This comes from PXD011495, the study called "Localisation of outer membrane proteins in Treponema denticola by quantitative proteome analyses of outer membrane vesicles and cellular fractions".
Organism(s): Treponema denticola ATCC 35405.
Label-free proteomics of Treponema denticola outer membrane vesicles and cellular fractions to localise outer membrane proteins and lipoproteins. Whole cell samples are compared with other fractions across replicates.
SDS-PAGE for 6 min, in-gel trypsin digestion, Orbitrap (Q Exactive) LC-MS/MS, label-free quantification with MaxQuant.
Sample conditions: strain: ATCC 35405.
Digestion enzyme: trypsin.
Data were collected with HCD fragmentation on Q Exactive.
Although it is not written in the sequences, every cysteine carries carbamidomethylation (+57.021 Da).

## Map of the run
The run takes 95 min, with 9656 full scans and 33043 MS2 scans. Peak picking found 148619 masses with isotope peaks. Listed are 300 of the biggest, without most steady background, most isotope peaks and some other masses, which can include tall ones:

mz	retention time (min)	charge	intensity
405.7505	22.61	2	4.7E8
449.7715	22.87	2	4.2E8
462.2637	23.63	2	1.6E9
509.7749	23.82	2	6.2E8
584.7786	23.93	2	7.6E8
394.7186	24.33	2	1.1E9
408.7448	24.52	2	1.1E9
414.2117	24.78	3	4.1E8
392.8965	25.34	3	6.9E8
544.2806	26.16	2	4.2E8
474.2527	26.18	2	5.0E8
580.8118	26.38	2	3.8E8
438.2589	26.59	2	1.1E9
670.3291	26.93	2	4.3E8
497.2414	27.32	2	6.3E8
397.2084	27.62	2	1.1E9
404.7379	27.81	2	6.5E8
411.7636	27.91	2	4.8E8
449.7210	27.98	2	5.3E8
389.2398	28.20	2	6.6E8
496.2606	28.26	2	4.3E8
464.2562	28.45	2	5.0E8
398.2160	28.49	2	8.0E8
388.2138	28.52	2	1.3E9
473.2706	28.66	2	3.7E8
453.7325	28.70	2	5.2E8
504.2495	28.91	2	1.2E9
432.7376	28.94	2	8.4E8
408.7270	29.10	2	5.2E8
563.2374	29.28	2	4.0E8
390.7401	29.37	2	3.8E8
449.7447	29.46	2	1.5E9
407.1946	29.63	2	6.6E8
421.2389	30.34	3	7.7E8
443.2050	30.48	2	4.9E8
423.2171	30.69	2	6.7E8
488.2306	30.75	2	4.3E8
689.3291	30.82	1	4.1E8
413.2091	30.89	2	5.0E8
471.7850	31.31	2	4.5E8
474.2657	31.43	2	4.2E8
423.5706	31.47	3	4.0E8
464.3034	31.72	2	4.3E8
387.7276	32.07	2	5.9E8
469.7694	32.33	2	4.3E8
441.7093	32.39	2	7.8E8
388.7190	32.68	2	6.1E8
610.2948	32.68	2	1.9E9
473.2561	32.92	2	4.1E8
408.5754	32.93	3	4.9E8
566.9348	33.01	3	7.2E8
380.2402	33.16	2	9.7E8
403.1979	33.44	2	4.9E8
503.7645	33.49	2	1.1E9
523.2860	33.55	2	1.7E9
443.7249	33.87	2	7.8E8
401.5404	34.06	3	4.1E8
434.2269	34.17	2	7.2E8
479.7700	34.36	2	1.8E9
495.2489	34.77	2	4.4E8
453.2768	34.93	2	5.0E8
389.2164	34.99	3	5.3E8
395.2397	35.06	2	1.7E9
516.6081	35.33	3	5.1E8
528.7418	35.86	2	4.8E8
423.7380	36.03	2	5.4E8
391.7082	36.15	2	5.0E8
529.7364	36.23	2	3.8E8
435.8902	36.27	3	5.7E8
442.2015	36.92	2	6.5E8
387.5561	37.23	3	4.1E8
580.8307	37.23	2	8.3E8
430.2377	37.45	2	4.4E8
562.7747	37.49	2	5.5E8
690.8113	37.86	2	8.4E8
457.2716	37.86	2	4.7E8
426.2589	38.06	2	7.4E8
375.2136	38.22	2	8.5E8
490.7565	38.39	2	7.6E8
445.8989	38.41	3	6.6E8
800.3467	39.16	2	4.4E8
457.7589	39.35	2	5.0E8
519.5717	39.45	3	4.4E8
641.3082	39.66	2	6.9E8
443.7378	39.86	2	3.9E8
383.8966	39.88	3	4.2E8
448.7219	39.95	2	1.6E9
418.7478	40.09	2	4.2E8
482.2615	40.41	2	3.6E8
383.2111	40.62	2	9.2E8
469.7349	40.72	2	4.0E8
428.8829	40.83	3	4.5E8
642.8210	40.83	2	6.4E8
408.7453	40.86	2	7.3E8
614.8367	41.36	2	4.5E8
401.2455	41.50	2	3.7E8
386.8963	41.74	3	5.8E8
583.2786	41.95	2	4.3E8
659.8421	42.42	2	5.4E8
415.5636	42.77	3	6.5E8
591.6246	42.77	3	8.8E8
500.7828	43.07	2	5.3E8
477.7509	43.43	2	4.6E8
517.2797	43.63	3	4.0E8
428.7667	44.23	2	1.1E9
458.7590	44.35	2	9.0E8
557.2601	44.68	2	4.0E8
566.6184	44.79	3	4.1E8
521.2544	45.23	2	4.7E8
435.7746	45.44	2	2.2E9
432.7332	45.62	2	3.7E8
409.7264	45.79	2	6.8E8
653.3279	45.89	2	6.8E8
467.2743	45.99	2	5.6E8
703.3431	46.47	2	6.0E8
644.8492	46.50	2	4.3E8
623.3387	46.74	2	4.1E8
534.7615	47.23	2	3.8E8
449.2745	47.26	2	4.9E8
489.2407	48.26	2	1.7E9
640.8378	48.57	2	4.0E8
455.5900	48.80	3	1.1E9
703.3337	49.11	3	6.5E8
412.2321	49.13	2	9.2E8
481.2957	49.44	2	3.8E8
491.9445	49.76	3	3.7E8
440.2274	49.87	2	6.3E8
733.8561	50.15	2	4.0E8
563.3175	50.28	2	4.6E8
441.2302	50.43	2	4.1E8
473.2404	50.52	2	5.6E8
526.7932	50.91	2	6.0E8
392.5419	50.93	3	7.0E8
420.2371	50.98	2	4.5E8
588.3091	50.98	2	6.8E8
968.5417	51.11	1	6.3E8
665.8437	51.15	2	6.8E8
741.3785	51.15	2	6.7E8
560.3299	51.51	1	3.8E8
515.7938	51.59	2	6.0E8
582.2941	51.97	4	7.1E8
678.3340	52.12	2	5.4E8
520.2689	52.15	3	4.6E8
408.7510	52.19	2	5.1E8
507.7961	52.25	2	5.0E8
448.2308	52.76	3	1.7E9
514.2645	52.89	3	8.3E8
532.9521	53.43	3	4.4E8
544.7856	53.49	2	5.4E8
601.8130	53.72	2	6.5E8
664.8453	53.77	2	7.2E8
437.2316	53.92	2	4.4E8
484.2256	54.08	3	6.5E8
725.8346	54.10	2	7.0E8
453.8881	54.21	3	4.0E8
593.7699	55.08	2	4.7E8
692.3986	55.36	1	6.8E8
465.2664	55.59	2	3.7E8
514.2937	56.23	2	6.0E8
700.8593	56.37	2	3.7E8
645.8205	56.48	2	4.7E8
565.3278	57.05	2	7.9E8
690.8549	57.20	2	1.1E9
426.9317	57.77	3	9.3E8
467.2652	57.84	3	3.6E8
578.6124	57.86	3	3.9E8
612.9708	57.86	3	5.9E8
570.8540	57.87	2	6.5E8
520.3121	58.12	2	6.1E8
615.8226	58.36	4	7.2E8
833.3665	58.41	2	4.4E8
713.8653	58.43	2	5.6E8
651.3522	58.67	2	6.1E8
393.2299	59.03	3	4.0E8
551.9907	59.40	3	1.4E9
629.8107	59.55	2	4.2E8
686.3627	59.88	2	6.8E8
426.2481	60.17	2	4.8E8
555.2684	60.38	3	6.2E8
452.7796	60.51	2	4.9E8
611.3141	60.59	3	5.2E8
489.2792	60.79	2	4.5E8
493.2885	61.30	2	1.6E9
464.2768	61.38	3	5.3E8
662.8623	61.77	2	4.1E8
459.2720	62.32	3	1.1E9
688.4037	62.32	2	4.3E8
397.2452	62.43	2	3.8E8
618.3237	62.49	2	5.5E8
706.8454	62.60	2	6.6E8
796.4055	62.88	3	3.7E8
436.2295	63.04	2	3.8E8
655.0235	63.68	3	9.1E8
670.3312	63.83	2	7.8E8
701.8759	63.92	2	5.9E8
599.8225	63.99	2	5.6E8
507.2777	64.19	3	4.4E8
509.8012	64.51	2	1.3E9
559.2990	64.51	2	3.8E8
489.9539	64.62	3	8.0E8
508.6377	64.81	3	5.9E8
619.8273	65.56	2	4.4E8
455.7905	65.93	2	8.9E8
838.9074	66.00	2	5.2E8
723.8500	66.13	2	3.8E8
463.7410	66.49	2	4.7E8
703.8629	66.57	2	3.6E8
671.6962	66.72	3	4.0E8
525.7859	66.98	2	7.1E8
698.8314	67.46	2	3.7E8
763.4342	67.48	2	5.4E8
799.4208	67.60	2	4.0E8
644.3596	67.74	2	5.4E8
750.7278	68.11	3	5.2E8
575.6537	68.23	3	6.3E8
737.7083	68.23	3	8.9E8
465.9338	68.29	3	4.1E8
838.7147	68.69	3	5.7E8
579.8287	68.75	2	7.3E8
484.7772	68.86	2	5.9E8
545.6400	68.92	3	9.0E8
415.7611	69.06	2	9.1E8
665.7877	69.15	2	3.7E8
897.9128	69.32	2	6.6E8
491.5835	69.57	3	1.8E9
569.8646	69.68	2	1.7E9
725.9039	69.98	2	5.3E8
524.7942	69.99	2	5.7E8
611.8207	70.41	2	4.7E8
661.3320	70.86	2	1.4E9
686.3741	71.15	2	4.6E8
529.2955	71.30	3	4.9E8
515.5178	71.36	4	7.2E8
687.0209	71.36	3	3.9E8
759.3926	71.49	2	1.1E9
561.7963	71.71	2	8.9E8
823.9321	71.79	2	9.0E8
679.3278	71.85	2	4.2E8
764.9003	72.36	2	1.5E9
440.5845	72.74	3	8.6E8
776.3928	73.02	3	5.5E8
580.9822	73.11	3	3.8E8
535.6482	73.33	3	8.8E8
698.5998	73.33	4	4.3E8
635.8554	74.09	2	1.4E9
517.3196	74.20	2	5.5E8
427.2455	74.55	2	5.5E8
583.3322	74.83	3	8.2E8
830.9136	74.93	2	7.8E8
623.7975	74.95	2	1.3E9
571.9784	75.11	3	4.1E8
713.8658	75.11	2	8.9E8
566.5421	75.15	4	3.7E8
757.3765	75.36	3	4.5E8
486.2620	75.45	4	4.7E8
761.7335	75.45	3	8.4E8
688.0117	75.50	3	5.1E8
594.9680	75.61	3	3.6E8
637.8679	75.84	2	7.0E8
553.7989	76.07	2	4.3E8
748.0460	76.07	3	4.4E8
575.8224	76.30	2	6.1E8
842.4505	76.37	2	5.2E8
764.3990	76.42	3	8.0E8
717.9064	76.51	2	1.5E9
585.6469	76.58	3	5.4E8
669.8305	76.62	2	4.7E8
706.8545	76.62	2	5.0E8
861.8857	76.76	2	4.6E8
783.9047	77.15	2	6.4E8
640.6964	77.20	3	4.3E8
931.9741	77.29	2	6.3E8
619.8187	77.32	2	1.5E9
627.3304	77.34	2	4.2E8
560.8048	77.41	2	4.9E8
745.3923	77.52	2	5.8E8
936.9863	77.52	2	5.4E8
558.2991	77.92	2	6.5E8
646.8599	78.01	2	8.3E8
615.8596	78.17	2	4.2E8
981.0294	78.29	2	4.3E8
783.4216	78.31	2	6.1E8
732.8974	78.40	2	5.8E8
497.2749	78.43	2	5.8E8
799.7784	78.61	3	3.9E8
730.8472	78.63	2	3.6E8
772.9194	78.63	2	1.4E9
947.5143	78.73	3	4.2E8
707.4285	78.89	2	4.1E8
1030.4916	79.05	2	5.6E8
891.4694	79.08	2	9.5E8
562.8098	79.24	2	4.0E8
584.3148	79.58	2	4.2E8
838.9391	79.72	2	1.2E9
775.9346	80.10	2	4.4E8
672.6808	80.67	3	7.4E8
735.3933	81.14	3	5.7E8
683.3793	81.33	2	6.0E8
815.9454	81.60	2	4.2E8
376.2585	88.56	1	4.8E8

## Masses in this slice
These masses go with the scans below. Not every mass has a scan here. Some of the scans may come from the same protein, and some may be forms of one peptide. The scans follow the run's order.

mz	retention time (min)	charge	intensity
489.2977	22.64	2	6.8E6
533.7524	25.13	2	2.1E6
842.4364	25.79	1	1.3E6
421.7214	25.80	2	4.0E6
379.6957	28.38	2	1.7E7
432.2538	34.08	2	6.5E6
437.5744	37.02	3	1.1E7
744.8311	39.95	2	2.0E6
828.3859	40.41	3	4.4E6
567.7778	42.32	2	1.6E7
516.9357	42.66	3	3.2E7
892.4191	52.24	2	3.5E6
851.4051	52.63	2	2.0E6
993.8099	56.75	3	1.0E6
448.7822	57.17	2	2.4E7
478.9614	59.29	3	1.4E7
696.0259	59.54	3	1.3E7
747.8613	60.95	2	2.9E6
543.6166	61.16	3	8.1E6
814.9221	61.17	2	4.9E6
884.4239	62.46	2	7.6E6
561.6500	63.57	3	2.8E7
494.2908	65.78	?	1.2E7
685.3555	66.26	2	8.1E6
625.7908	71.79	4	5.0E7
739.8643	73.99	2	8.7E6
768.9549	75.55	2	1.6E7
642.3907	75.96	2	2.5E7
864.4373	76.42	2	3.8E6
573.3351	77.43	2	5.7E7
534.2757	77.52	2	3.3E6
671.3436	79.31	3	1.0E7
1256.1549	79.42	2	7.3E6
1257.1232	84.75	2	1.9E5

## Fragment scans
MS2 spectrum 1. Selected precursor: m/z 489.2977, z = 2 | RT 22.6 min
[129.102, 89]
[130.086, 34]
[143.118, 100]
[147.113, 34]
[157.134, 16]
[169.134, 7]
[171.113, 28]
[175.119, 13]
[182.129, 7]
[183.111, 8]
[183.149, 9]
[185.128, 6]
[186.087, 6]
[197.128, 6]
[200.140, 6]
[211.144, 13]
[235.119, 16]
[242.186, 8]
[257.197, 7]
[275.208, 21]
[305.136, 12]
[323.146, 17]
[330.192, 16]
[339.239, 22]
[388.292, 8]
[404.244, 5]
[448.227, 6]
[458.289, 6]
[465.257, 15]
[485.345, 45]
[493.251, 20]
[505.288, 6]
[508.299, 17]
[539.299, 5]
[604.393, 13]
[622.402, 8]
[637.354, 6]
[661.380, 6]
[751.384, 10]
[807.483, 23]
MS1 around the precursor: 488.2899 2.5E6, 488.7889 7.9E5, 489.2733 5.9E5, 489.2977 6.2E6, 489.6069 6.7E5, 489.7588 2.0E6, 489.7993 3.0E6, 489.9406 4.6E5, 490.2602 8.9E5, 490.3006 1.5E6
Proposed peptide: GLGQHPLKK (0.99)
Peak assignments: 147.113 y1, 275.208 y2, 388.292 y3, 485.345 y4, 622.402 y5, 807.483 y7, 404.244 y7++, 171.113 b2, 493.251 b5, 129.102 y1-H2O, 130.086 y1-NH3, 257.197 y2-H2O, 143.118 a2, 200.140 a3, 465.257 a5, 183.149 int PL-CO, 186.087 int GQ, 211.144 int PL, 235.119 int HP, 242.186 int LK, 323.146 int GQH, 339.239 int PLK

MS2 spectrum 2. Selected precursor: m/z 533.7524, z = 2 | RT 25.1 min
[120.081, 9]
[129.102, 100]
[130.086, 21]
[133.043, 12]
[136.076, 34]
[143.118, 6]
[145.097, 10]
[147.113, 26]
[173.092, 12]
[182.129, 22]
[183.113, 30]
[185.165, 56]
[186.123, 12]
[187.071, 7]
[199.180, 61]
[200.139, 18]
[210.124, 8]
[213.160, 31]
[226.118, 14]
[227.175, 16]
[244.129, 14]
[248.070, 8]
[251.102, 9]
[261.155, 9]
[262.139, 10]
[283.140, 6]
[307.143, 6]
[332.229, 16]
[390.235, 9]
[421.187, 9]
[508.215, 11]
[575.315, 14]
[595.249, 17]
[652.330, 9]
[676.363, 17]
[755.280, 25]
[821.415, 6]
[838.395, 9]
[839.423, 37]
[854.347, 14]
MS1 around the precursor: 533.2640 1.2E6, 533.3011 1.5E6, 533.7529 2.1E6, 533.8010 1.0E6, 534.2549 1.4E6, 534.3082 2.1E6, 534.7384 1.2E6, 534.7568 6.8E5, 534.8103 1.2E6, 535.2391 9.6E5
Proposed peptide: VLVCSSCNK (0.90)
Peak assignments: 147.113 y1, 261.155 y2, 421.187 y3, 508.215 y4, 595.249 y5, 755.280 y6, 854.347 y7, 213.160 b2, 129.102 y1-H2O, 130.086 y1-NH3, 244.129 y2-NH3, 185.165 a2, 133.043 imm(C(cam))
Probably co-isolated: IIYTGADGKK (2+), giving 227.175 b2, 332.229 y3, 390.235 b3, 575.315 y6, 676.363 y7, 839.423 y8

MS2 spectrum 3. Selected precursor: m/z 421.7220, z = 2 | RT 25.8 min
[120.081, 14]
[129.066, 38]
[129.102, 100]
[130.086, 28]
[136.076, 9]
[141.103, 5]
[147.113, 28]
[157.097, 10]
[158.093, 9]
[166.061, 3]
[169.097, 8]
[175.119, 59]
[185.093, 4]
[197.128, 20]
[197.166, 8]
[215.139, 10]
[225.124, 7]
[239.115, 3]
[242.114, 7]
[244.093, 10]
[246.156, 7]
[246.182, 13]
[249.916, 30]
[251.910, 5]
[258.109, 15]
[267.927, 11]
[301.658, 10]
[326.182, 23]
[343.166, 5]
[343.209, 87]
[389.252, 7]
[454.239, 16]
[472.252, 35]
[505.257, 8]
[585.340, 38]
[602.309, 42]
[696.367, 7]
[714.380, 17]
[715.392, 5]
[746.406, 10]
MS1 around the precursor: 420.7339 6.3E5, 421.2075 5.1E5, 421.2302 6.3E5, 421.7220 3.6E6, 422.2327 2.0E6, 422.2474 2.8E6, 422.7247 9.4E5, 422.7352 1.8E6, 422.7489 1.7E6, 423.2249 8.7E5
Proposed peptide: GAELEPAR (0.99)
Peak assignments: 175.119 y1, 246.156 y2, 343.209 y3, 472.252 y4, 585.340 y5, 714.380 y6, 129.066 b2, 258.109 b3, 158.093 y1-NH3, 326.182 y3-NH3, 454.239 y4-H2O, 696.367 y6-H2O, 141.103 int PA-CO, 169.097 int PA

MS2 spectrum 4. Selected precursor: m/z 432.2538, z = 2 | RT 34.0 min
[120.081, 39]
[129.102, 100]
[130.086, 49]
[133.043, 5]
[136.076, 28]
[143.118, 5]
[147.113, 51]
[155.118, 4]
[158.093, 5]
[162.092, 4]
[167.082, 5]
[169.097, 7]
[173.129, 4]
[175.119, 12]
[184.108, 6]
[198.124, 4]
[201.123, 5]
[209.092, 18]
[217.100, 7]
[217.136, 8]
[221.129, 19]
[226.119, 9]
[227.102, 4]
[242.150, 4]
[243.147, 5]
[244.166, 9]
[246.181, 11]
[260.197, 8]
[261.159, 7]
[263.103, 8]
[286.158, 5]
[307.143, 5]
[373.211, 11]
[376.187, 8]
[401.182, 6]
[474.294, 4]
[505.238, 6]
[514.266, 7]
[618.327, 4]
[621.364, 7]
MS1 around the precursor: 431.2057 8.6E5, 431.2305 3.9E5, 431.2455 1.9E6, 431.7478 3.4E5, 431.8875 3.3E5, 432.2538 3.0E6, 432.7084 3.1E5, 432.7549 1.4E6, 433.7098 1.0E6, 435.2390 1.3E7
Proposed peptide: NKFDIVK (0.98)
Peak assignments: 147.113 y1, 246.181 y2, 474.294 y4, 621.364 y5, 243.147 b2, 505.238 b4, 618.327 b5, 129.102 y1-H2O, 130.086 y1-NH3, 226.119 b2-NH3, 376.187 int FDI, 120.081 imm(F)

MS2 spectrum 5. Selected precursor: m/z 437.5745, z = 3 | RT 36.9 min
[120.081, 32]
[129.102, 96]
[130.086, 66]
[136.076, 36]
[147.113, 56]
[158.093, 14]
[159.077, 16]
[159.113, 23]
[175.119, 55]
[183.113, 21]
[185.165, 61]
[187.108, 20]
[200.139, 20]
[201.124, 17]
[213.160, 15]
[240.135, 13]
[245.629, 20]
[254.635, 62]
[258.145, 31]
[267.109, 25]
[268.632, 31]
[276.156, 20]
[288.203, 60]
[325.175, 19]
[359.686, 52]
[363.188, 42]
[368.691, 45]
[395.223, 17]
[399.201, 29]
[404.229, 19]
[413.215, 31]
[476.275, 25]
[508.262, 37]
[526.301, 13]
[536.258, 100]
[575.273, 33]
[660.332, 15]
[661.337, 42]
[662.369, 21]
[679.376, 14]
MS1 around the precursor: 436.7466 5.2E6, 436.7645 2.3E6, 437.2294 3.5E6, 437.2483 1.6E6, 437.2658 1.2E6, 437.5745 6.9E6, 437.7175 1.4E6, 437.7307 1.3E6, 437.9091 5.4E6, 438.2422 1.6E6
Proposed peptide: FKTMLVDTVEK (0.60)
Peak assignments: 147.113 y1, 276.156 y2, 476.275 y4, 508.262 b4, 254.635 b4++, 129.102 y1-H2O, 130.086 y1-NH3, 258.145 y2-H2O, 245.629 b4-H2O++, 120.081 imm(F)

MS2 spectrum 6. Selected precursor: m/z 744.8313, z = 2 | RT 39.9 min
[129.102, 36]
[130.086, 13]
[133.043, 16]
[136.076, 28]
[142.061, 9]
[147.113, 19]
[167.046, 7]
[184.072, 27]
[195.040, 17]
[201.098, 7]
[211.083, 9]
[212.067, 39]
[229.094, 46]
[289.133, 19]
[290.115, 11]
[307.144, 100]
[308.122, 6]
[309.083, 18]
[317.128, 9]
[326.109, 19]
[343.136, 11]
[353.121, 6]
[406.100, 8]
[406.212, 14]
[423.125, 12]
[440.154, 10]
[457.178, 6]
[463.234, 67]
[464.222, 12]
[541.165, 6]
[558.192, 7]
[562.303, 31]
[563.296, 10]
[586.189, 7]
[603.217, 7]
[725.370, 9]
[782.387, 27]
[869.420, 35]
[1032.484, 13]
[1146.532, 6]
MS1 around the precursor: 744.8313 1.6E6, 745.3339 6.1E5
Proposed peptide: NNNNYSGYVGVCK (0.99)
Peak assignments: 147.113 y1, 307.144 y2, 406.212 y3, 463.234 y4, 562.303 y5, 725.370 y6, 782.387 y7, 869.420 y8, 1032.484 y9, 1146.532 y10, 229.094 b2, 343.136 b3, 457.178 b4, 129.102 y1-H2O, 130.086 y1-NH3, 289.133 y2-H2O, 290.115 y2-NH3, 211.083 b2-H2O, 212.067 b2-NH3, 326.109 b3-NH3, 440.154 b4-NH3, 603.217 b5-NH3, 201.098 a2, 308.122 int YSG, 317.128 int GVC, 133.043 imm(C(cam)), 136.076 imm(Y)

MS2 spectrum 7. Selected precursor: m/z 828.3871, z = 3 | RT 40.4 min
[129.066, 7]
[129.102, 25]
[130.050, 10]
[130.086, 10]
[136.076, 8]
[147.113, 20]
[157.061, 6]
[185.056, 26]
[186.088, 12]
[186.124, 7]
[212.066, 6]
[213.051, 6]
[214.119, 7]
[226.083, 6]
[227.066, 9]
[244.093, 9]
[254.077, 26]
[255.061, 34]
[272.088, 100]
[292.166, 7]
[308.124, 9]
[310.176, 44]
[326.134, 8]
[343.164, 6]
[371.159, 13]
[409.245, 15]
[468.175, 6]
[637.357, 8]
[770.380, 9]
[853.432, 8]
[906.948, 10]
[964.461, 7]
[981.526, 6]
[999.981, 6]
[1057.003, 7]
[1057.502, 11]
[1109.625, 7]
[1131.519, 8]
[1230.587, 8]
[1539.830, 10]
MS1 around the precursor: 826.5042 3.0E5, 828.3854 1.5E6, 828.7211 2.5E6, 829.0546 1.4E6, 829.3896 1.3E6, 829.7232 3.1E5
Proposed peptide: no reliable match

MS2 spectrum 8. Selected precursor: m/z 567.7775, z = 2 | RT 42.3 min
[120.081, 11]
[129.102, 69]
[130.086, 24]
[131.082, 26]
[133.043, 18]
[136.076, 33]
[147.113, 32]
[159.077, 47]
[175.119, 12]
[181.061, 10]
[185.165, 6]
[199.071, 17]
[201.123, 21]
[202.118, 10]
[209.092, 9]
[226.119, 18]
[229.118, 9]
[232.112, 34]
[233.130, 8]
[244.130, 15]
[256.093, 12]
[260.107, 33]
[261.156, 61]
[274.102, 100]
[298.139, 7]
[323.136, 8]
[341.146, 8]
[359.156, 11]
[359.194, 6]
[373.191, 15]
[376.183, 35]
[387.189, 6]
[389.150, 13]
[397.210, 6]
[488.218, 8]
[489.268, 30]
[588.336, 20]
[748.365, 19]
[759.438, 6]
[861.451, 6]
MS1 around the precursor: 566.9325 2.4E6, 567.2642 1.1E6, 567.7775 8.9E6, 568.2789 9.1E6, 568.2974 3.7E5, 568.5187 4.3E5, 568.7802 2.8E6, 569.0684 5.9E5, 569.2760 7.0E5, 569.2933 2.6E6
Proposed peptide: TGDLCVIDNK (0.99)
Peak assignments: 147.113 y1, 261.156 y2, 376.183 y3, 489.268 y4, 588.336 y5, 748.365 y6, 861.451 y7, 159.077 b2, 274.102 b3, 387.189 b4, 129.102 y1-H2O, 130.086 y1-NH3, 244.130 y2-NH3, 359.156 y3-NH3, 256.093 b3-H2O, 131.082 a2, 359.194 a4, 201.123 int DL-CO, 229.118 int DL, 232.112 int CV-CO, 260.107 int CV, 373.191 int LCV, 389.150 int DLC, 488.218 int DLCV, 133.043 imm(C(cam))

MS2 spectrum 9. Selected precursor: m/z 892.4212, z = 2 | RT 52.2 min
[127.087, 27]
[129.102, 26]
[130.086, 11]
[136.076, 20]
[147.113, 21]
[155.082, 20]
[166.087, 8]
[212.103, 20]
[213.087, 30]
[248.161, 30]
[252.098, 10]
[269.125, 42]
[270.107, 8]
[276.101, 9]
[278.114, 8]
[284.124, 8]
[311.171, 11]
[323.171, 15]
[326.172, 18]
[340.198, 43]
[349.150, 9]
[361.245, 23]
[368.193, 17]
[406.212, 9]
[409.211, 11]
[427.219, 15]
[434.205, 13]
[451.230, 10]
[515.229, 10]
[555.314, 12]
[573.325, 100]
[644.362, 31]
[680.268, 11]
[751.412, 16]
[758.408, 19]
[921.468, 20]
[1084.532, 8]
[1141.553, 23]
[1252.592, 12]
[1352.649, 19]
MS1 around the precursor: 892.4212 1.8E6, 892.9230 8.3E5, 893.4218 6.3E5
Proposed peptide: GPNVM(ox)QGYYNAPDLTK (0.99)
Peak assignments: 147.113 y1, 248.161 y2, 361.245 y3, 573.325 y5, 644.362 y6, 758.408 y7, 921.468 y8, 1084.532 y9, 1141.553 y10, 155.082 b2, 269.125 b3, 368.193 b4, 515.229 b5, 129.102 y1-H2O, 130.086 y1-NH3, 555.314 y5-H2O, 1252.592 y11-NH3, 1352.649 y12-CH4SO, 252.098 b3-NH3, 451.230 b5-CH4SO, 127.087 a2, 340.198 a4, 212.103 int PN, 213.087 int PD, 276.101 int M(ox)Q, 278.114 int YN, 284.124 int APD, 311.171 int PNV, 326.172 int PDL, 349.150 int QGY, 427.219 int PDLT, 136.076 imm(Y)

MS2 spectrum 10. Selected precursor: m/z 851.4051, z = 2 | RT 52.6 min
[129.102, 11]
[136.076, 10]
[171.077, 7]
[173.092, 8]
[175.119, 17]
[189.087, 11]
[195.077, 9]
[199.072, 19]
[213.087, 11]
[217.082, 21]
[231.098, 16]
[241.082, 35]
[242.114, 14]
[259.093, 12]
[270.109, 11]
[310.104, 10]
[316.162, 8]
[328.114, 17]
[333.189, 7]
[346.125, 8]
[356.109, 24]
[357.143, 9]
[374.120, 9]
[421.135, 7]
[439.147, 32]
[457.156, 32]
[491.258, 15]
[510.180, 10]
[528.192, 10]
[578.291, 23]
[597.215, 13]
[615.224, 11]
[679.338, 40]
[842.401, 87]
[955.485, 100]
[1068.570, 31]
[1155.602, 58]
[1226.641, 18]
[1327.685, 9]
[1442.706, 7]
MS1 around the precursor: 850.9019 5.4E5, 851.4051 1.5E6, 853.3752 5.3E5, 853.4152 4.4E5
Proposed peptide: EEDTASIIYTSGTTGR isolated at M+1 (0.99)
Peak assignments: 175.119 y1, 333.189 y3, 491.258 y5, 578.291 y6, 679.338 y7, 842.401 y8, 955.485 y9, 1068.570 y10, 1155.602 y11, 1226.641 y12, 1327.685 y13, 1442.706 y14, 259.093 b2, 374.120 b3, 316.162 y3-NH3, 241.082 b2-H2O, 356.109 b3-H2O, 457.156 b4-H2O, 528.192 b5-H2O, 615.224 b6-H2O, 231.098 a2, 346.125 a3, 171.077 int TS-H2O, 173.092 int TA, 189.087 int TS, 199.072 int DT-H2O, 217.082 int DT, 136.076 imm(Y)

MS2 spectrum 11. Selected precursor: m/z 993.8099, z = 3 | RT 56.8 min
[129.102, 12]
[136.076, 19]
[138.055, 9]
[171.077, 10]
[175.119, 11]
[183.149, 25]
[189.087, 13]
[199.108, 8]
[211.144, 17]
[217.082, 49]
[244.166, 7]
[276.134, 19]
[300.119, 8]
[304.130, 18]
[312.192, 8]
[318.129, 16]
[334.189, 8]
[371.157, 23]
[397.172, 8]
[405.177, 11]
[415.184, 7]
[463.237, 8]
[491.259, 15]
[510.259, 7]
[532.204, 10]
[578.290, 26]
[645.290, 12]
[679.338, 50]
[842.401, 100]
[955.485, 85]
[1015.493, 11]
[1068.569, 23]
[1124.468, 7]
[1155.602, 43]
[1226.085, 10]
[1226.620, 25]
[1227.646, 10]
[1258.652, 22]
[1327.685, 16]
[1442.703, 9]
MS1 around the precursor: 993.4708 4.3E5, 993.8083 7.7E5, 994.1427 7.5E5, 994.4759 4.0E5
Proposed peptide: TDTPLPVHECKEEDTASIIYTSGTTGR isolated at M+1 (0.99)
Peak assignments: 175.119 y1, 491.259 y5, 578.290 y6, 679.338 y7, 842.401 y8, 955.485 y9, 1068.569 y10, 1155.602 y11, 1327.685 y13, 1442.703 y14, 1226.085 y22++, 217.082 b2, 318.129 b3, 415.184 b4, 300.119 b3-H2O, 397.172 b4-H2O, 510.259 b5-H2O, 189.087 a2, 183.149 int PL-CO, 199.108 int TP, 211.144 int PL, 312.192 int TPL, 334.189 int PVH, 136.076 imm(Y)

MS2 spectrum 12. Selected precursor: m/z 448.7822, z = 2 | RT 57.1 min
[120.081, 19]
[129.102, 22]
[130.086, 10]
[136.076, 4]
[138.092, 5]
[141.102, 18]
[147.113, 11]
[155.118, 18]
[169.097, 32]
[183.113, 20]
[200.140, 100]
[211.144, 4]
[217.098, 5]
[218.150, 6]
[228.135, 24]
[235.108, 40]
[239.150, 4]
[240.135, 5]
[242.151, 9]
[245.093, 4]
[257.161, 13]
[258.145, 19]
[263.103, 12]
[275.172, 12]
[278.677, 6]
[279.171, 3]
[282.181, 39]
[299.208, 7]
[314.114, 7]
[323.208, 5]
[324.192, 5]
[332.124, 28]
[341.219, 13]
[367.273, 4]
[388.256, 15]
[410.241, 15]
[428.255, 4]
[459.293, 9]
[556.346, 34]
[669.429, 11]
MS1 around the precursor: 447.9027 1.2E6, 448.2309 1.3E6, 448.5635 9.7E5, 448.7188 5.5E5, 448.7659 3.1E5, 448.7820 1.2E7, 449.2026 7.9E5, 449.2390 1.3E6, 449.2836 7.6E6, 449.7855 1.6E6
Proposed peptide: NLLPALQK (0.99)
Peak assignments: 147.113 y1, 275.172 y2, 388.256 y3, 459.293 y4, 556.346 y5, 278.677 y5++, 669.429 y6, 228.135 b2, 341.219 b3, 129.102 y1-H2O, 130.086 y1-NH3, 257.161 y2-H2O, 258.145 y2-NH3, 323.208 b3-H2O, 324.192 b3-NH3, 200.140 a2, 141.102 int PA-CO, 169.097 int PA, 211.144 int LP, 242.151 int LQ, 282.181 int LPA, 410.241 int PALQ

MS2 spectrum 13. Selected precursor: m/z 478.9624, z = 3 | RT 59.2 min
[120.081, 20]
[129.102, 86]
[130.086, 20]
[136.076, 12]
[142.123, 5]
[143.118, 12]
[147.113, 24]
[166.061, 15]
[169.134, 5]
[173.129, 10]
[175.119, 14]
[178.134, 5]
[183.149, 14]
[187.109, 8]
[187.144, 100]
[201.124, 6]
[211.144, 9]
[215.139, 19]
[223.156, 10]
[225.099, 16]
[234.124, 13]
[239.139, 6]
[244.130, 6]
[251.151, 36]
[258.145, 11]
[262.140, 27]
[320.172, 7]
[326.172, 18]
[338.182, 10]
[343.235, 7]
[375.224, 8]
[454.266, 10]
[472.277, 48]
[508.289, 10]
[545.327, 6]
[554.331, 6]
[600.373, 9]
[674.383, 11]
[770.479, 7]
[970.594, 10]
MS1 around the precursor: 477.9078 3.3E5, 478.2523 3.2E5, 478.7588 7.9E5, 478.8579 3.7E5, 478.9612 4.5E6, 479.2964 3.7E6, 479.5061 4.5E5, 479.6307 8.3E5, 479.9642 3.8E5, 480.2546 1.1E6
Proposed peptide: TLLHSLGIKPLDK (0.99)
Peak assignments: 147.113 y1, 262.140 y2, 375.224 y3, 472.277 y4, 600.373 y5, 770.479 y7, 970.594 y9, 554.331 y10++, 215.139 b2, 129.102 y1-H2O, 130.086 y1-NH3, 244.130 y2-H2O, 454.266 y4-H2O, 545.327 y10-H2O++, 187.144 a2, 173.129 int SL-CO, 183.149 int PL-CO, 201.124 int SL, 211.144 int PL, 223.156 int LH-CO, 225.099 int HS, 251.151 int LH, 258.145 int SLG, 320.172 int LHS-H2O, 326.172 int PLD, 338.182 int LHS

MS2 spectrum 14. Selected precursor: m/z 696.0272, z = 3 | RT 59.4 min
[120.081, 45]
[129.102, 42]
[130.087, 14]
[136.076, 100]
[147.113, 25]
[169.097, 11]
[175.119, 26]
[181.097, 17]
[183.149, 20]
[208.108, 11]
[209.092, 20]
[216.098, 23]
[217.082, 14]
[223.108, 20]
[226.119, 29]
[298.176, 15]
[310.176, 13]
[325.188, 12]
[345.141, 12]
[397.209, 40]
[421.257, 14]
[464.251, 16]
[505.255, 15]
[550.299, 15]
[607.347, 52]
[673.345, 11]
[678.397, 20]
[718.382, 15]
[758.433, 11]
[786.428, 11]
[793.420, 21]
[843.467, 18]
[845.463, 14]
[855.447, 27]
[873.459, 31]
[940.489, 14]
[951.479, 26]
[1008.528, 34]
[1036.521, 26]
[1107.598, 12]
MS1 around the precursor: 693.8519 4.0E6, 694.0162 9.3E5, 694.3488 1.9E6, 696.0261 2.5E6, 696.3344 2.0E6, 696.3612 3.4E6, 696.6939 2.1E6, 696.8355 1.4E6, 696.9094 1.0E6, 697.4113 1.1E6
Proposed peptide: FSNRPALSYVSEQPISYK (0.99)
Peak assignments: 147.113 y1, 310.176 y2, 397.209 y3, 607.347 y5, 951.479 y8, 505.255 b4, 673.345 b6, 786.428 b7, 873.459 b8, 1036.521 b9, 129.102 y1-H2O, 130.087 y1-NH3, 718.382 y6-NH3, 855.447 b8-H2O, 758.433 a7, 845.463 a8, 1008.528 a9, 169.097 int PA, 217.082 int SE, 226.119 int QP, 298.176 int PIS, 345.141 int SEQ, 120.081 imm(F), 136.076 imm(Y)

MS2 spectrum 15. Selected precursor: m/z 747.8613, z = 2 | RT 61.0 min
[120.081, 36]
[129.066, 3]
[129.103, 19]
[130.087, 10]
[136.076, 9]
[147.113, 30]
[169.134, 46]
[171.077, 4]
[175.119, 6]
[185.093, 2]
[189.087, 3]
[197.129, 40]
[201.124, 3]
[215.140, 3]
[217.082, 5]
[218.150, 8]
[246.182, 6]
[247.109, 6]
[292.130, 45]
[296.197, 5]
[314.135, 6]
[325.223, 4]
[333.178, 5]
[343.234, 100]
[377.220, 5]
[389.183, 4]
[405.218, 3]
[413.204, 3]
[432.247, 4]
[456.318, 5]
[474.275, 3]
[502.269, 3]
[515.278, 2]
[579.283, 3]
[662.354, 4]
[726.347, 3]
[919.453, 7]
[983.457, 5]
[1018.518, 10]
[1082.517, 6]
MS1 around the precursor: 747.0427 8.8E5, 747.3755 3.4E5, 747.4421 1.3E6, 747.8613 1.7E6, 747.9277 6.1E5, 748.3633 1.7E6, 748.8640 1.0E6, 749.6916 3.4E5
Proposed peptide: TDPVVEQFM(ox)VDAK (0.99)
Peak assignments: 147.113 y1, 218.150 y2, 333.178 y3, 432.247 y4, 579.283 y5, 726.347 y6, 983.457 y8, 1082.517 y9, 217.082 b2, 314.135 b3, 413.204 b4, 129.103 y1-H2O, 130.087 y1-NH3, 201.124 y2-NH3, 662.354 y6-CH4SO, 919.453 y8-CH4SO, 1018.518 y9-CH4SO, 189.087 a2, 296.197 int PVV, 120.081 imm(F)

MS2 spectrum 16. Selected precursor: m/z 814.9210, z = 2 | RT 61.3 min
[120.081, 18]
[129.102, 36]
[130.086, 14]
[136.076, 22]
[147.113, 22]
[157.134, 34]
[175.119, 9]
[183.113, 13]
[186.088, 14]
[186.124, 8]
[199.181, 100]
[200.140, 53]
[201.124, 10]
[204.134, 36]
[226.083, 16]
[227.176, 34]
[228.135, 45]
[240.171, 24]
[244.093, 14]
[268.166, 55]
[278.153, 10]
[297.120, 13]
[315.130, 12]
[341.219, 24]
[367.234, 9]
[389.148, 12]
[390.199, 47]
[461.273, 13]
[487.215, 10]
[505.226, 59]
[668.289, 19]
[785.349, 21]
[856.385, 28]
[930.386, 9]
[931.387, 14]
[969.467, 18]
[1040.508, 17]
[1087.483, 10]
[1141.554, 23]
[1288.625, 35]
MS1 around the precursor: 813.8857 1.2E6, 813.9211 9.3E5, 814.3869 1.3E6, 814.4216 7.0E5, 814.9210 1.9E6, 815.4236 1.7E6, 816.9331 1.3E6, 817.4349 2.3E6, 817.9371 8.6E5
Proposed peptide: NLIFTAIAGQHCQR (0.99)
Peak assignments: 175.119 y1, 785.349 y6, 856.385 y7, 969.467 y8, 1040.508 y9, 1141.554 y10, 1288.625 y11, 228.135 b2, 341.219 b3, 200.140 a2, 120.081 imm(F)

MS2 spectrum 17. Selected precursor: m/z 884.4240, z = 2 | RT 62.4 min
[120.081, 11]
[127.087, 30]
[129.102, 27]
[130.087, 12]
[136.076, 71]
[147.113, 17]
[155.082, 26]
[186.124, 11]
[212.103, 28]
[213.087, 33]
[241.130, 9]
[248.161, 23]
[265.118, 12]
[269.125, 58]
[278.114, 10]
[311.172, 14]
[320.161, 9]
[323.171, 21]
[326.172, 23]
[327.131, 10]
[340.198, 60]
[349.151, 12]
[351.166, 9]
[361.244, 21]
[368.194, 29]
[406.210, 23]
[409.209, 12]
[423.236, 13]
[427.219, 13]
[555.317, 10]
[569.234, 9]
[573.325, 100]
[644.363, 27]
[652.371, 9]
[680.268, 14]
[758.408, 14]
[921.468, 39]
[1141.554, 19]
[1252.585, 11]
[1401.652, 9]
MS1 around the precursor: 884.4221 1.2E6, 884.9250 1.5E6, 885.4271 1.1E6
Against scan 9, the neutral mass is about 15.99 Da lighter. Recurring here: scan 9's y1, y2, y3, y5, y6, y7, y8 and y10.
Proposed peptide: GPNVMQGYYNAPDLTK (0.99)
Peak assignments: 147.113 y1, 248.161 y2, 361.244 y3, 573.325 y5, 644.363 y6, 758.408 y7, 921.468 y8, 1141.554 y10, 155.082 b2, 269.125 b3, 368.194 b4, 129.102 y1-H2O, 130.087 y1-NH3, 555.317 y5-H2O, 1252.585 y11-NH3, 351.166 b4-NH3, 127.087 a2, 241.130 a3, 340.198 a4, 212.103 int PN, 213.087 int PD, 278.114 int YN, 311.172 int PNV, 326.172 int PDL, 349.151 int QGY, 427.219 int PDLT, 136.076 imm(Y)

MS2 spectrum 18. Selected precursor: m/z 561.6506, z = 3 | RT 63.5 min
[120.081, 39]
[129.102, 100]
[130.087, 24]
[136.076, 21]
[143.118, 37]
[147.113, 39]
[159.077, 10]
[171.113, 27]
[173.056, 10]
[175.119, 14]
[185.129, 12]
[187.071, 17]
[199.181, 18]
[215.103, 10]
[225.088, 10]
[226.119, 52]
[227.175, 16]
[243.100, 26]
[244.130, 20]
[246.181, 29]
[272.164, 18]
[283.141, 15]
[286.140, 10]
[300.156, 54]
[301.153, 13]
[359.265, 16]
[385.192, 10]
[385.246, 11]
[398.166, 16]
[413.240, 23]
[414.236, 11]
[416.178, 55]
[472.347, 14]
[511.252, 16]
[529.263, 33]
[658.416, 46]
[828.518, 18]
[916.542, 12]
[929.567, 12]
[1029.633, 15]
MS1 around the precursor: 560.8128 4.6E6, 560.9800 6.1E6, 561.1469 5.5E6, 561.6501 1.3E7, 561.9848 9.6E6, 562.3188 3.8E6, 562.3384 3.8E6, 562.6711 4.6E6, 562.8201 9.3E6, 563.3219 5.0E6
Proposed peptide: IGDKDPQTGIGELLVK (0.99)
Peak assignments: 147.113 y1, 246.181 y2, 359.265 y3, 472.347 y4, 658.416 y6, 828.518 y8, 929.567 y9, 171.113 b2, 286.140 b3, 414.236 b4, 529.263 b5, 129.102 y1-H2O, 130.087 y1-NH3, 511.252 b5-H2O, 143.118 a2, 300.156 int IGE, 301.153 int GDK, 413.240 int IGEL, 416.178 int GDKD

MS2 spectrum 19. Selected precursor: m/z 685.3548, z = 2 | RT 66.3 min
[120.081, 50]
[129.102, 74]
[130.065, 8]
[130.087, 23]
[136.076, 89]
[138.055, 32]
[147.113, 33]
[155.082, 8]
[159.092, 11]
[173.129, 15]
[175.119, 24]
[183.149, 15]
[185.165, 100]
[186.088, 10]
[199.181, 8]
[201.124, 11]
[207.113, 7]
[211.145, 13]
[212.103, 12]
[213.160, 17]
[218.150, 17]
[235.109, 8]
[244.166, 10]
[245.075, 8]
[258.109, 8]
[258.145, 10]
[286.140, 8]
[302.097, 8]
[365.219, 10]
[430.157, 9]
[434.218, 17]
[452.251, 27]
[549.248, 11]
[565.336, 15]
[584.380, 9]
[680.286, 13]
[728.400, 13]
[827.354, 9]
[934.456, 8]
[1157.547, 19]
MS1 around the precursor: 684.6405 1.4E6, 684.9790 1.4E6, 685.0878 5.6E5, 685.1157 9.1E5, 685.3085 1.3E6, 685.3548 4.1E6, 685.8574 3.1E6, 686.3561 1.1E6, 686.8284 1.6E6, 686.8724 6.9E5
Proposed peptide: VIGDEQYLSFAK (0.99)
Peak assignments: 147.113 y1, 218.150 y2, 365.219 y3, 452.251 y4, 565.336 y5, 728.400 y6, 1157.547 y10, 213.160 b2, 129.102 y1-H2O, 130.087 y1-NH3, 201.124 y2-NH3, 185.165 a2, 207.113 int SF-CO, 235.109 int SF, 245.075 int DE, 258.109 int EQ, 286.140 int IGD, 302.097 int GDE, 430.157 int GDEQ, 120.081 imm(F), 136.076 imm(Y)
Probably co-isolated: YKRPSWDEYFMDVCR (3+), giving 175.119 y1, 434.218 y3, 549.248 y4, 680.286 y5, 827.354 y6

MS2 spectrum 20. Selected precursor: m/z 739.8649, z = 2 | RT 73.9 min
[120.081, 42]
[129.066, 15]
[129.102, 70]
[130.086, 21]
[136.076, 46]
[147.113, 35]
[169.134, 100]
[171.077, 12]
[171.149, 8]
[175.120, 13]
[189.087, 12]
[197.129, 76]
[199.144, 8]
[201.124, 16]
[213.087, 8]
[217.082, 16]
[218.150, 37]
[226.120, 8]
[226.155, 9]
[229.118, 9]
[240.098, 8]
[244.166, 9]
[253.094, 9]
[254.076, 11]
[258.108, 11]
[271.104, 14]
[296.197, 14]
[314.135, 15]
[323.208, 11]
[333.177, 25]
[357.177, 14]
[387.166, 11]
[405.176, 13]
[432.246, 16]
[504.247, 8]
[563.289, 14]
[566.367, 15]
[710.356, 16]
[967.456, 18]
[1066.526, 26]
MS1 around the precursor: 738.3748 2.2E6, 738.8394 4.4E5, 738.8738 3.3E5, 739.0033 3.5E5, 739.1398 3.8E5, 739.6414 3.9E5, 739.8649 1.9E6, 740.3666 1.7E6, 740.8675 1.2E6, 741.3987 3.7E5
Relative to scan 15, the neutral mass is about 15.99 Da lighter. Shared peaks include that scan's b2, b3, y1, y2, y3 and y4. Shifted by that mass: that scan's y5 to 563.289, y6 to 710.356, y8 to 967.456, y9 to 1066.526.
Proposed peptide: TDPVVEQFMVDAK (0.99)
Peak assignments: 147.113 y1, 218.150 y2, 333.177 y3, 432.246 y4, 563.289 y5, 710.356 y6, 967.456 y8, 1066.526 y9, 217.082 b2, 314.135 b3, 129.102 y1-H2O, 130.086 y1-NH3, 201.124 y2-NH3, 189.087 a2, 296.197 int PVV, 357.177 int VEQ, 387.166 int EQF-H2O, 405.176 int EQF, 504.247 int VEQF, 120.081 imm(F)

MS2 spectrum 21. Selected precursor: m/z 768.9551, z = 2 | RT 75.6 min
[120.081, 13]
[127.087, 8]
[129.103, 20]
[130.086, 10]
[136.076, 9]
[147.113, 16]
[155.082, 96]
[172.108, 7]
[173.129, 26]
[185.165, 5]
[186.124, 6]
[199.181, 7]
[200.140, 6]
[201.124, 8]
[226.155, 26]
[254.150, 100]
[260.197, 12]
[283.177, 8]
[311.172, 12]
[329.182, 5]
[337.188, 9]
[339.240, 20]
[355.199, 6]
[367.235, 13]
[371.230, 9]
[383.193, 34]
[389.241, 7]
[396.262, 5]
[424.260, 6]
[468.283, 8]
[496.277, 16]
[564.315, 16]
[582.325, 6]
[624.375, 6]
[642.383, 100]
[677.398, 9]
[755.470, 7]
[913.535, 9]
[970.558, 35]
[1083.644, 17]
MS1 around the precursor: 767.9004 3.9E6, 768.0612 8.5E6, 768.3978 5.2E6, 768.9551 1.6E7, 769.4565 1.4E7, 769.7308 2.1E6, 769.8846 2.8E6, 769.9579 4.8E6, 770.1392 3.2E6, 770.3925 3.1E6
Proposed peptide: TVPGVIGGTIPGVEIK (0.99)
Peak assignments: 147.113 y1, 260.197 y2, 389.241 y3, 642.383 y6, 755.470 y7, 913.535 y9, 970.558 y10, 1083.644 y11, 201.124 b2, 355.199 b4, 624.375 b7, 129.103 y1-H2O, 130.086 y1-NH3, 371.230 y3-H2O, 337.188 b4-H2O, 173.129 a2, 254.150 int VPG, 329.182 int IGGT, 367.235 int PGVI, 383.193 int PGVE, 496.277 int PGVEI

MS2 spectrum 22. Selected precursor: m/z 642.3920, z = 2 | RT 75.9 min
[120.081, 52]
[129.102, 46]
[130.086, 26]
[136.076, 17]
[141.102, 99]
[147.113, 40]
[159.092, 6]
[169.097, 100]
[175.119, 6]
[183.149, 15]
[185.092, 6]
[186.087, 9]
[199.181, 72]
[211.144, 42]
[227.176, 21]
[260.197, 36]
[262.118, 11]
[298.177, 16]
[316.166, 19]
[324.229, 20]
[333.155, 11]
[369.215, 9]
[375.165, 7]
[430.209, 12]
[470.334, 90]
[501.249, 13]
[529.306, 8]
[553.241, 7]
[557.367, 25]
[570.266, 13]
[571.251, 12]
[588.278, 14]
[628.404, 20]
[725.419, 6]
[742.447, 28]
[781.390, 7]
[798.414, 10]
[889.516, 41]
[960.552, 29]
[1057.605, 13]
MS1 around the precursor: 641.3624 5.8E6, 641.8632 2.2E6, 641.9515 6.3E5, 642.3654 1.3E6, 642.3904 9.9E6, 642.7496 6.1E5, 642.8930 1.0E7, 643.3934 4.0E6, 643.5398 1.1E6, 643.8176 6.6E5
Proposed peptide: ILPAFNASPLIK (0.99)
Peak assignments: 147.113 y1, 260.197 y2, 470.334 y4, 557.367 y5, 628.404 y6, 742.447 y7, 889.516 y8, 960.552 y9, 1057.605 y10, 529.306 y10++, 227.176 b2, 324.229 b3, 129.102 y1-H2O, 130.086 y1-NH3, 725.419 y7-NH3, 199.181 a2, 141.102 int PA-CO, 169.097 int PA, 183.149 int LP-CO, 185.092 int SP, 186.087 int NA, 211.144 int LP, 262.118 int FN, 298.177 int SPL, 316.166 int PAF, 333.155 int AFN, 369.215 int ASPL, 430.209 int PAFN, 501.249 int PAFNA, 588.278 int PAFNAS, 120.081 imm(F)

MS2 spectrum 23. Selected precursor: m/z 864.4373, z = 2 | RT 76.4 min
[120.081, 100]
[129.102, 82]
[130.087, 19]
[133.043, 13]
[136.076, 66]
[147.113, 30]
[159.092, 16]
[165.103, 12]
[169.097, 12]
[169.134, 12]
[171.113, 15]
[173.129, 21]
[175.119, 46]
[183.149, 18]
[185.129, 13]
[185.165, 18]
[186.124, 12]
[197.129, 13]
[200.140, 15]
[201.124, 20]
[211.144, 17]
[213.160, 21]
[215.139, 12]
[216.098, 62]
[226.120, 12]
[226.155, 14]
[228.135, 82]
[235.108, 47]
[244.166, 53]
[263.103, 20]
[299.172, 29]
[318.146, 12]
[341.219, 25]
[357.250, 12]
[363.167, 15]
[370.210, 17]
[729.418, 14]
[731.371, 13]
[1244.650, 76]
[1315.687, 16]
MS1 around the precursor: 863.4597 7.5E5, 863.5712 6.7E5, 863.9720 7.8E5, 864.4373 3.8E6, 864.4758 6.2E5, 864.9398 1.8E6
Proposed peptide: TNFCTYLVGESVLPK (0.85)
Peak assignments: 147.113 y1, 244.166 y2, 357.250 y3, 729.418 y7, 216.098 b2, 363.167 b3, 129.102 y1-H2O, 130.087 y1-NH3, 226.155 y2-H2O, 120.081 imm(F), 133.043 imm(C(cam)), 136.076 imm(Y)

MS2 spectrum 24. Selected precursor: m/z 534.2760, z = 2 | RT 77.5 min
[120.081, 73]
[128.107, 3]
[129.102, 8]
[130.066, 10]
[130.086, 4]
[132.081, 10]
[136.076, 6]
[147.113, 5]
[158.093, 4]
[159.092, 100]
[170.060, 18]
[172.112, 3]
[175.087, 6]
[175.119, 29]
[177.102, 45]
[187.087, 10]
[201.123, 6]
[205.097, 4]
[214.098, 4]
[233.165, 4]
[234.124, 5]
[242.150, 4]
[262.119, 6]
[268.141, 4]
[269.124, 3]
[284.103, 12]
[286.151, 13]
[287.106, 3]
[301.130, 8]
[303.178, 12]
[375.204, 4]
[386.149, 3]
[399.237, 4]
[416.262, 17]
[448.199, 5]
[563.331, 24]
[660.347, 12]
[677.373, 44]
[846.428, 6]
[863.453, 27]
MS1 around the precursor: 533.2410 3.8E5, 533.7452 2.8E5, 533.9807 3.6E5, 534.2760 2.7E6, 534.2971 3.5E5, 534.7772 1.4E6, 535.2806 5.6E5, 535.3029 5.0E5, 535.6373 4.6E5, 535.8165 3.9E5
Proposed peptide: GFWNFLQR (0.99)
Peak assignments: 175.119 y1, 303.178 y2, 416.262 y3, 563.331 y4, 677.373 y5, 863.453 y6, 205.097 b2, 158.093 y1-NH3, 286.151 y2-NH3, 399.237 y3-NH3, 660.347 y5-NH3, 846.428 y6-NH3, 187.087 b2-H2O, 177.102 a2, 234.124 int NF-CO, 242.150 int LQ, 262.119 int NF, 301.130 int WN, 375.204 int NFL, 448.199 int FWN, 120.081 imm(F), 159.092 imm(W)

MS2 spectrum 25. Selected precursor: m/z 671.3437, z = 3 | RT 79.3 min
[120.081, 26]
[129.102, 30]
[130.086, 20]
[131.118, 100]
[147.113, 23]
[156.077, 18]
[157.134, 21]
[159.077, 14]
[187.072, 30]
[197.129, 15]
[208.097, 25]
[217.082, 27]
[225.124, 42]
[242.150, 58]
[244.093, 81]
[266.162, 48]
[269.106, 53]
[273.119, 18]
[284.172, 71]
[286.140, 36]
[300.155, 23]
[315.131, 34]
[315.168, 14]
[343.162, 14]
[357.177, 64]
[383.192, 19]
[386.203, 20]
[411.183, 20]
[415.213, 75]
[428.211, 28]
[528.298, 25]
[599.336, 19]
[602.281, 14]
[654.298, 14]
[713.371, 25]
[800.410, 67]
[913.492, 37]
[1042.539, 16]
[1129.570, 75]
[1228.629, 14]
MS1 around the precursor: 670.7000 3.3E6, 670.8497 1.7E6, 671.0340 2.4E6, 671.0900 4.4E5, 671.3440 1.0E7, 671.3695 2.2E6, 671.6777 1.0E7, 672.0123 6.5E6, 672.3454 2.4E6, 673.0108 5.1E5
Proposed peptide: LQDAIGDAVSEISNAIMHK (0.99)
Peak assignments: 147.113 y1, 284.172 y2, 415.213 y3, 528.298 y4, 599.336 y5, 713.371 y6, 800.410 y7, 913.492 y8, 1042.539 y9, 1129.570 y10, 1228.629 y11, 242.150 b2, 357.177 b3, 428.211 b4, 129.102 y1-H2O, 130.086 y1-NH3, 266.162 y2-H2O, 225.124 b2-NH3, 159.077 int DA-CO, 187.072 int DA, 217.082 int SE, 244.093 int QD, 269.106 int MH, 273.119 int SNA, 286.140 int IGD, 300.155 int DAI, 315.131 int QDA, 315.168 int ISN, 343.162 int GDAV, 386.203 int ISNA

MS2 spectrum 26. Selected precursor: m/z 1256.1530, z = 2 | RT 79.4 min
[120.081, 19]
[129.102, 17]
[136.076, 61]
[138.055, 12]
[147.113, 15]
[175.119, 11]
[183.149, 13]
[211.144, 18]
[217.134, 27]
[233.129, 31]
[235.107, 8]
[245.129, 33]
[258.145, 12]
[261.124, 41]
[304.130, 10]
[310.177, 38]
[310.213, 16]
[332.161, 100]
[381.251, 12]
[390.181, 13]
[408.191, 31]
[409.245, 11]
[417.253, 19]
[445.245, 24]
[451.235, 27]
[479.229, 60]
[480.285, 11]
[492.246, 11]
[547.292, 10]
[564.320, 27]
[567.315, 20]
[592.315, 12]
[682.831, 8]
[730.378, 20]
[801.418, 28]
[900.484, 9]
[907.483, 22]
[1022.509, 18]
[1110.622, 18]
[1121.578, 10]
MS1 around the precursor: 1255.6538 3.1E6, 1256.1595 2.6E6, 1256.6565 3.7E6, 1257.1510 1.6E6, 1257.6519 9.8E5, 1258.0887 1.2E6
Proposed peptide: FPYAIGYGLTETSPLVAYSAVYK isolated at M+1 (0.99)
Peak assignments: 147.113 y1, 310.177 y2, 409.245 y3, 480.285 y4, 567.315 y5, 730.378 y6, 801.418 y7, 900.484 y8, 1110.622 y10, 245.129 b2, 408.191 b3, 479.229 b4, 592.315 b5, 129.102 y1-H2O, 390.181 b3-H2O, 217.134 a2, 451.235 a4, 564.320 a5, 183.149 int PL-CO, 211.144 int PL, 233.129 int PY-CO, 235.107 int YA, 258.145 int SAV, 261.124 int PY, 310.213 int PLV, 332.161 int PYA, 381.251 int PLVA, 445.245 int PYAI, 120.081 imm(F), 136.076 imm(Y)

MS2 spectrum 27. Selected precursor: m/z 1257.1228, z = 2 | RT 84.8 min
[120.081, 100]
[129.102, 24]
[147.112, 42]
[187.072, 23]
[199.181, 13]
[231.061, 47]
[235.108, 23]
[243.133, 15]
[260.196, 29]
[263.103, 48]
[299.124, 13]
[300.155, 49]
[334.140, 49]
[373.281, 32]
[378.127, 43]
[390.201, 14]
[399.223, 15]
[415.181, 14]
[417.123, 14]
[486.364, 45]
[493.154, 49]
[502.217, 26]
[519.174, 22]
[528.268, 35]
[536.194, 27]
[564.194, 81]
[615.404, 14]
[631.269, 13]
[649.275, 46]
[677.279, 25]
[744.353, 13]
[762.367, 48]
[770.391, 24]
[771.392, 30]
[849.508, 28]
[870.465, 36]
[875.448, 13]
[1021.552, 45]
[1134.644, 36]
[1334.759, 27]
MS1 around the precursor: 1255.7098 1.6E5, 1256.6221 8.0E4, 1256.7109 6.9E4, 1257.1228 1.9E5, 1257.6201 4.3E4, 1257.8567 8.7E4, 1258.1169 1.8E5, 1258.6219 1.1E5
Proposed peptide: DDFDALSDDLASILGDSFELLLK isolated at M+1 (0.99)
Peak assignments: 147.112 y1, 260.196 y2, 373.281 y3, 486.364 y4, 615.404 y5, 849.508 y7, 1021.552 y9, 1134.644 y10, 1334.759 y12, 231.061 b2, 378.127 b3, 493.154 b4, 564.194 b5, 677.279 b6, 129.102 y1-H2O, 536.194 a5, 187.072 int DA, 235.108 int SF, 243.133 int EL, 263.103 int DF, 300.155 int DAL, 334.140 int FDA, 390.201 int FEL, 399.223 int ILGD, 415.181 int DDLA, 120.081 imm(F)

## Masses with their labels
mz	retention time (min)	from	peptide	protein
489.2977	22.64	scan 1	GLGQHPLKK	cas9
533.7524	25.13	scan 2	VLVCSSCNK	cas9
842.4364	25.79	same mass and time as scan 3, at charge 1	GAELEPAR	cas9
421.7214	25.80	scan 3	GAELEPAR	cas9
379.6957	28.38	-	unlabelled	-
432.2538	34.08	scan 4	NKFDIVK	cas9
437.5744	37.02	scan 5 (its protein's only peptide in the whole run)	FKTMLVDTVEK (uncertain)	ABC transporter, ATP-binding/permease protein (Q73R19), if the peptide is right (rests on one peptide)
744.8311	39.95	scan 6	NNNNYSGYVGVCK	cas9
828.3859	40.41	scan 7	unlabelled	-
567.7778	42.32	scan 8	TGDLCVIDNK	AMP-binding enzyme family protein (Q73KN1)
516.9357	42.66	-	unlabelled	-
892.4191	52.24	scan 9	GPNVM(ox)QGYYNAPDLTK	AMP-binding enzyme family protein (Q73KN1)
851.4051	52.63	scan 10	EEDTASIIYTSGTTGR isolated at M+1	AMP-binding enzyme family protein (Q73KN1)
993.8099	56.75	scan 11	TDTPLPVHECKEEDTASIIYTSGTTGR isolated at M+1	AMP-binding enzyme family protein (Q73KN1)
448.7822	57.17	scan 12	NLLPALQK	AMP-binding enzyme family protein (Q73KN1)
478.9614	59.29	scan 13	TLLHSLGIKPLDK	AMP-binding enzyme family protein (Q73KN1)
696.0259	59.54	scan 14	FSNRPALSYVSEQPISYK	AMP-binding enzyme family protein (Q73KN1)
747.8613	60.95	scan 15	TDPVVEQFM(ox)VDAK	AMP-binding enzyme family protein (Q73KN1)
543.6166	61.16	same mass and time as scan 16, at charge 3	NLIFTAIAGQHCQR	AMP-binding enzyme family protein (Q73KN1)
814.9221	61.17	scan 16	NLIFTAIAGQHCQR	AMP-binding enzyme family protein (Q73KN1)
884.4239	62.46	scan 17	GPNVMQGYYNAPDLTK	AMP-binding enzyme family protein (Q73KN1)
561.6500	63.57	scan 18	IGDKDPQTGIGELLVK	AMP-binding enzyme family protein (Q73KN1)
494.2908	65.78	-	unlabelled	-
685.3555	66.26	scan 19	VIGDEQYLSFAK	cas9
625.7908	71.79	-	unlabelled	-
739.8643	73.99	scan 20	TDPVVEQFMVDAK	AMP-binding enzyme family protein (Q73KN1)
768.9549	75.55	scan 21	TVPGVIGGTIPGVEIK	AMP-binding enzyme family protein (Q73KN1)
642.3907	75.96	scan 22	ILPAFNASPLIK	AMP-binding enzyme family protein (Q73KN1)
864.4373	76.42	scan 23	TNFCTYLVGESVLPK	cas9
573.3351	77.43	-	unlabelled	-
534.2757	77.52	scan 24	GFWNFLQR	cas9
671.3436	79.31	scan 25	LQDAIGDAVSEISNAIMHK	AMP-binding enzyme family protein (Q73KN1)
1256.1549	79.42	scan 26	FPYAIGYGLTETSPLVAYSAVYK isolated at M+1	AMP-binding enzyme family protein (Q73KN1)
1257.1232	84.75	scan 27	DDFDALSDDLASILGDSFELLLK isolated at M+1	cas9

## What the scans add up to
- Scans 1, 2, 3, 4, 6, 19, 23, 24 and 27: 9 peptides of CRISPR-associated endonuclease Cas9 (cas9, Q73QW6). These scans cover residues 266-288, 301-312, 350-362, 520-534, 794-801, 895-903, 921-928, 995-1001 and 1107-1115 of its 1395 residues.
- Scans 8, 9, 10, 11, 12, 13, 14, 15, 16, 17, 18, 20, 21, 22, 25 and 26: 14 peptides of AMP-binding enzyme family protein (TDE_2186, Q73KN1). These scans cover residues 23-40, 51-63, 146-172, 182-195, 239-246, 267-278, 316-399, 410-419 and 474-492 of its 551 residues.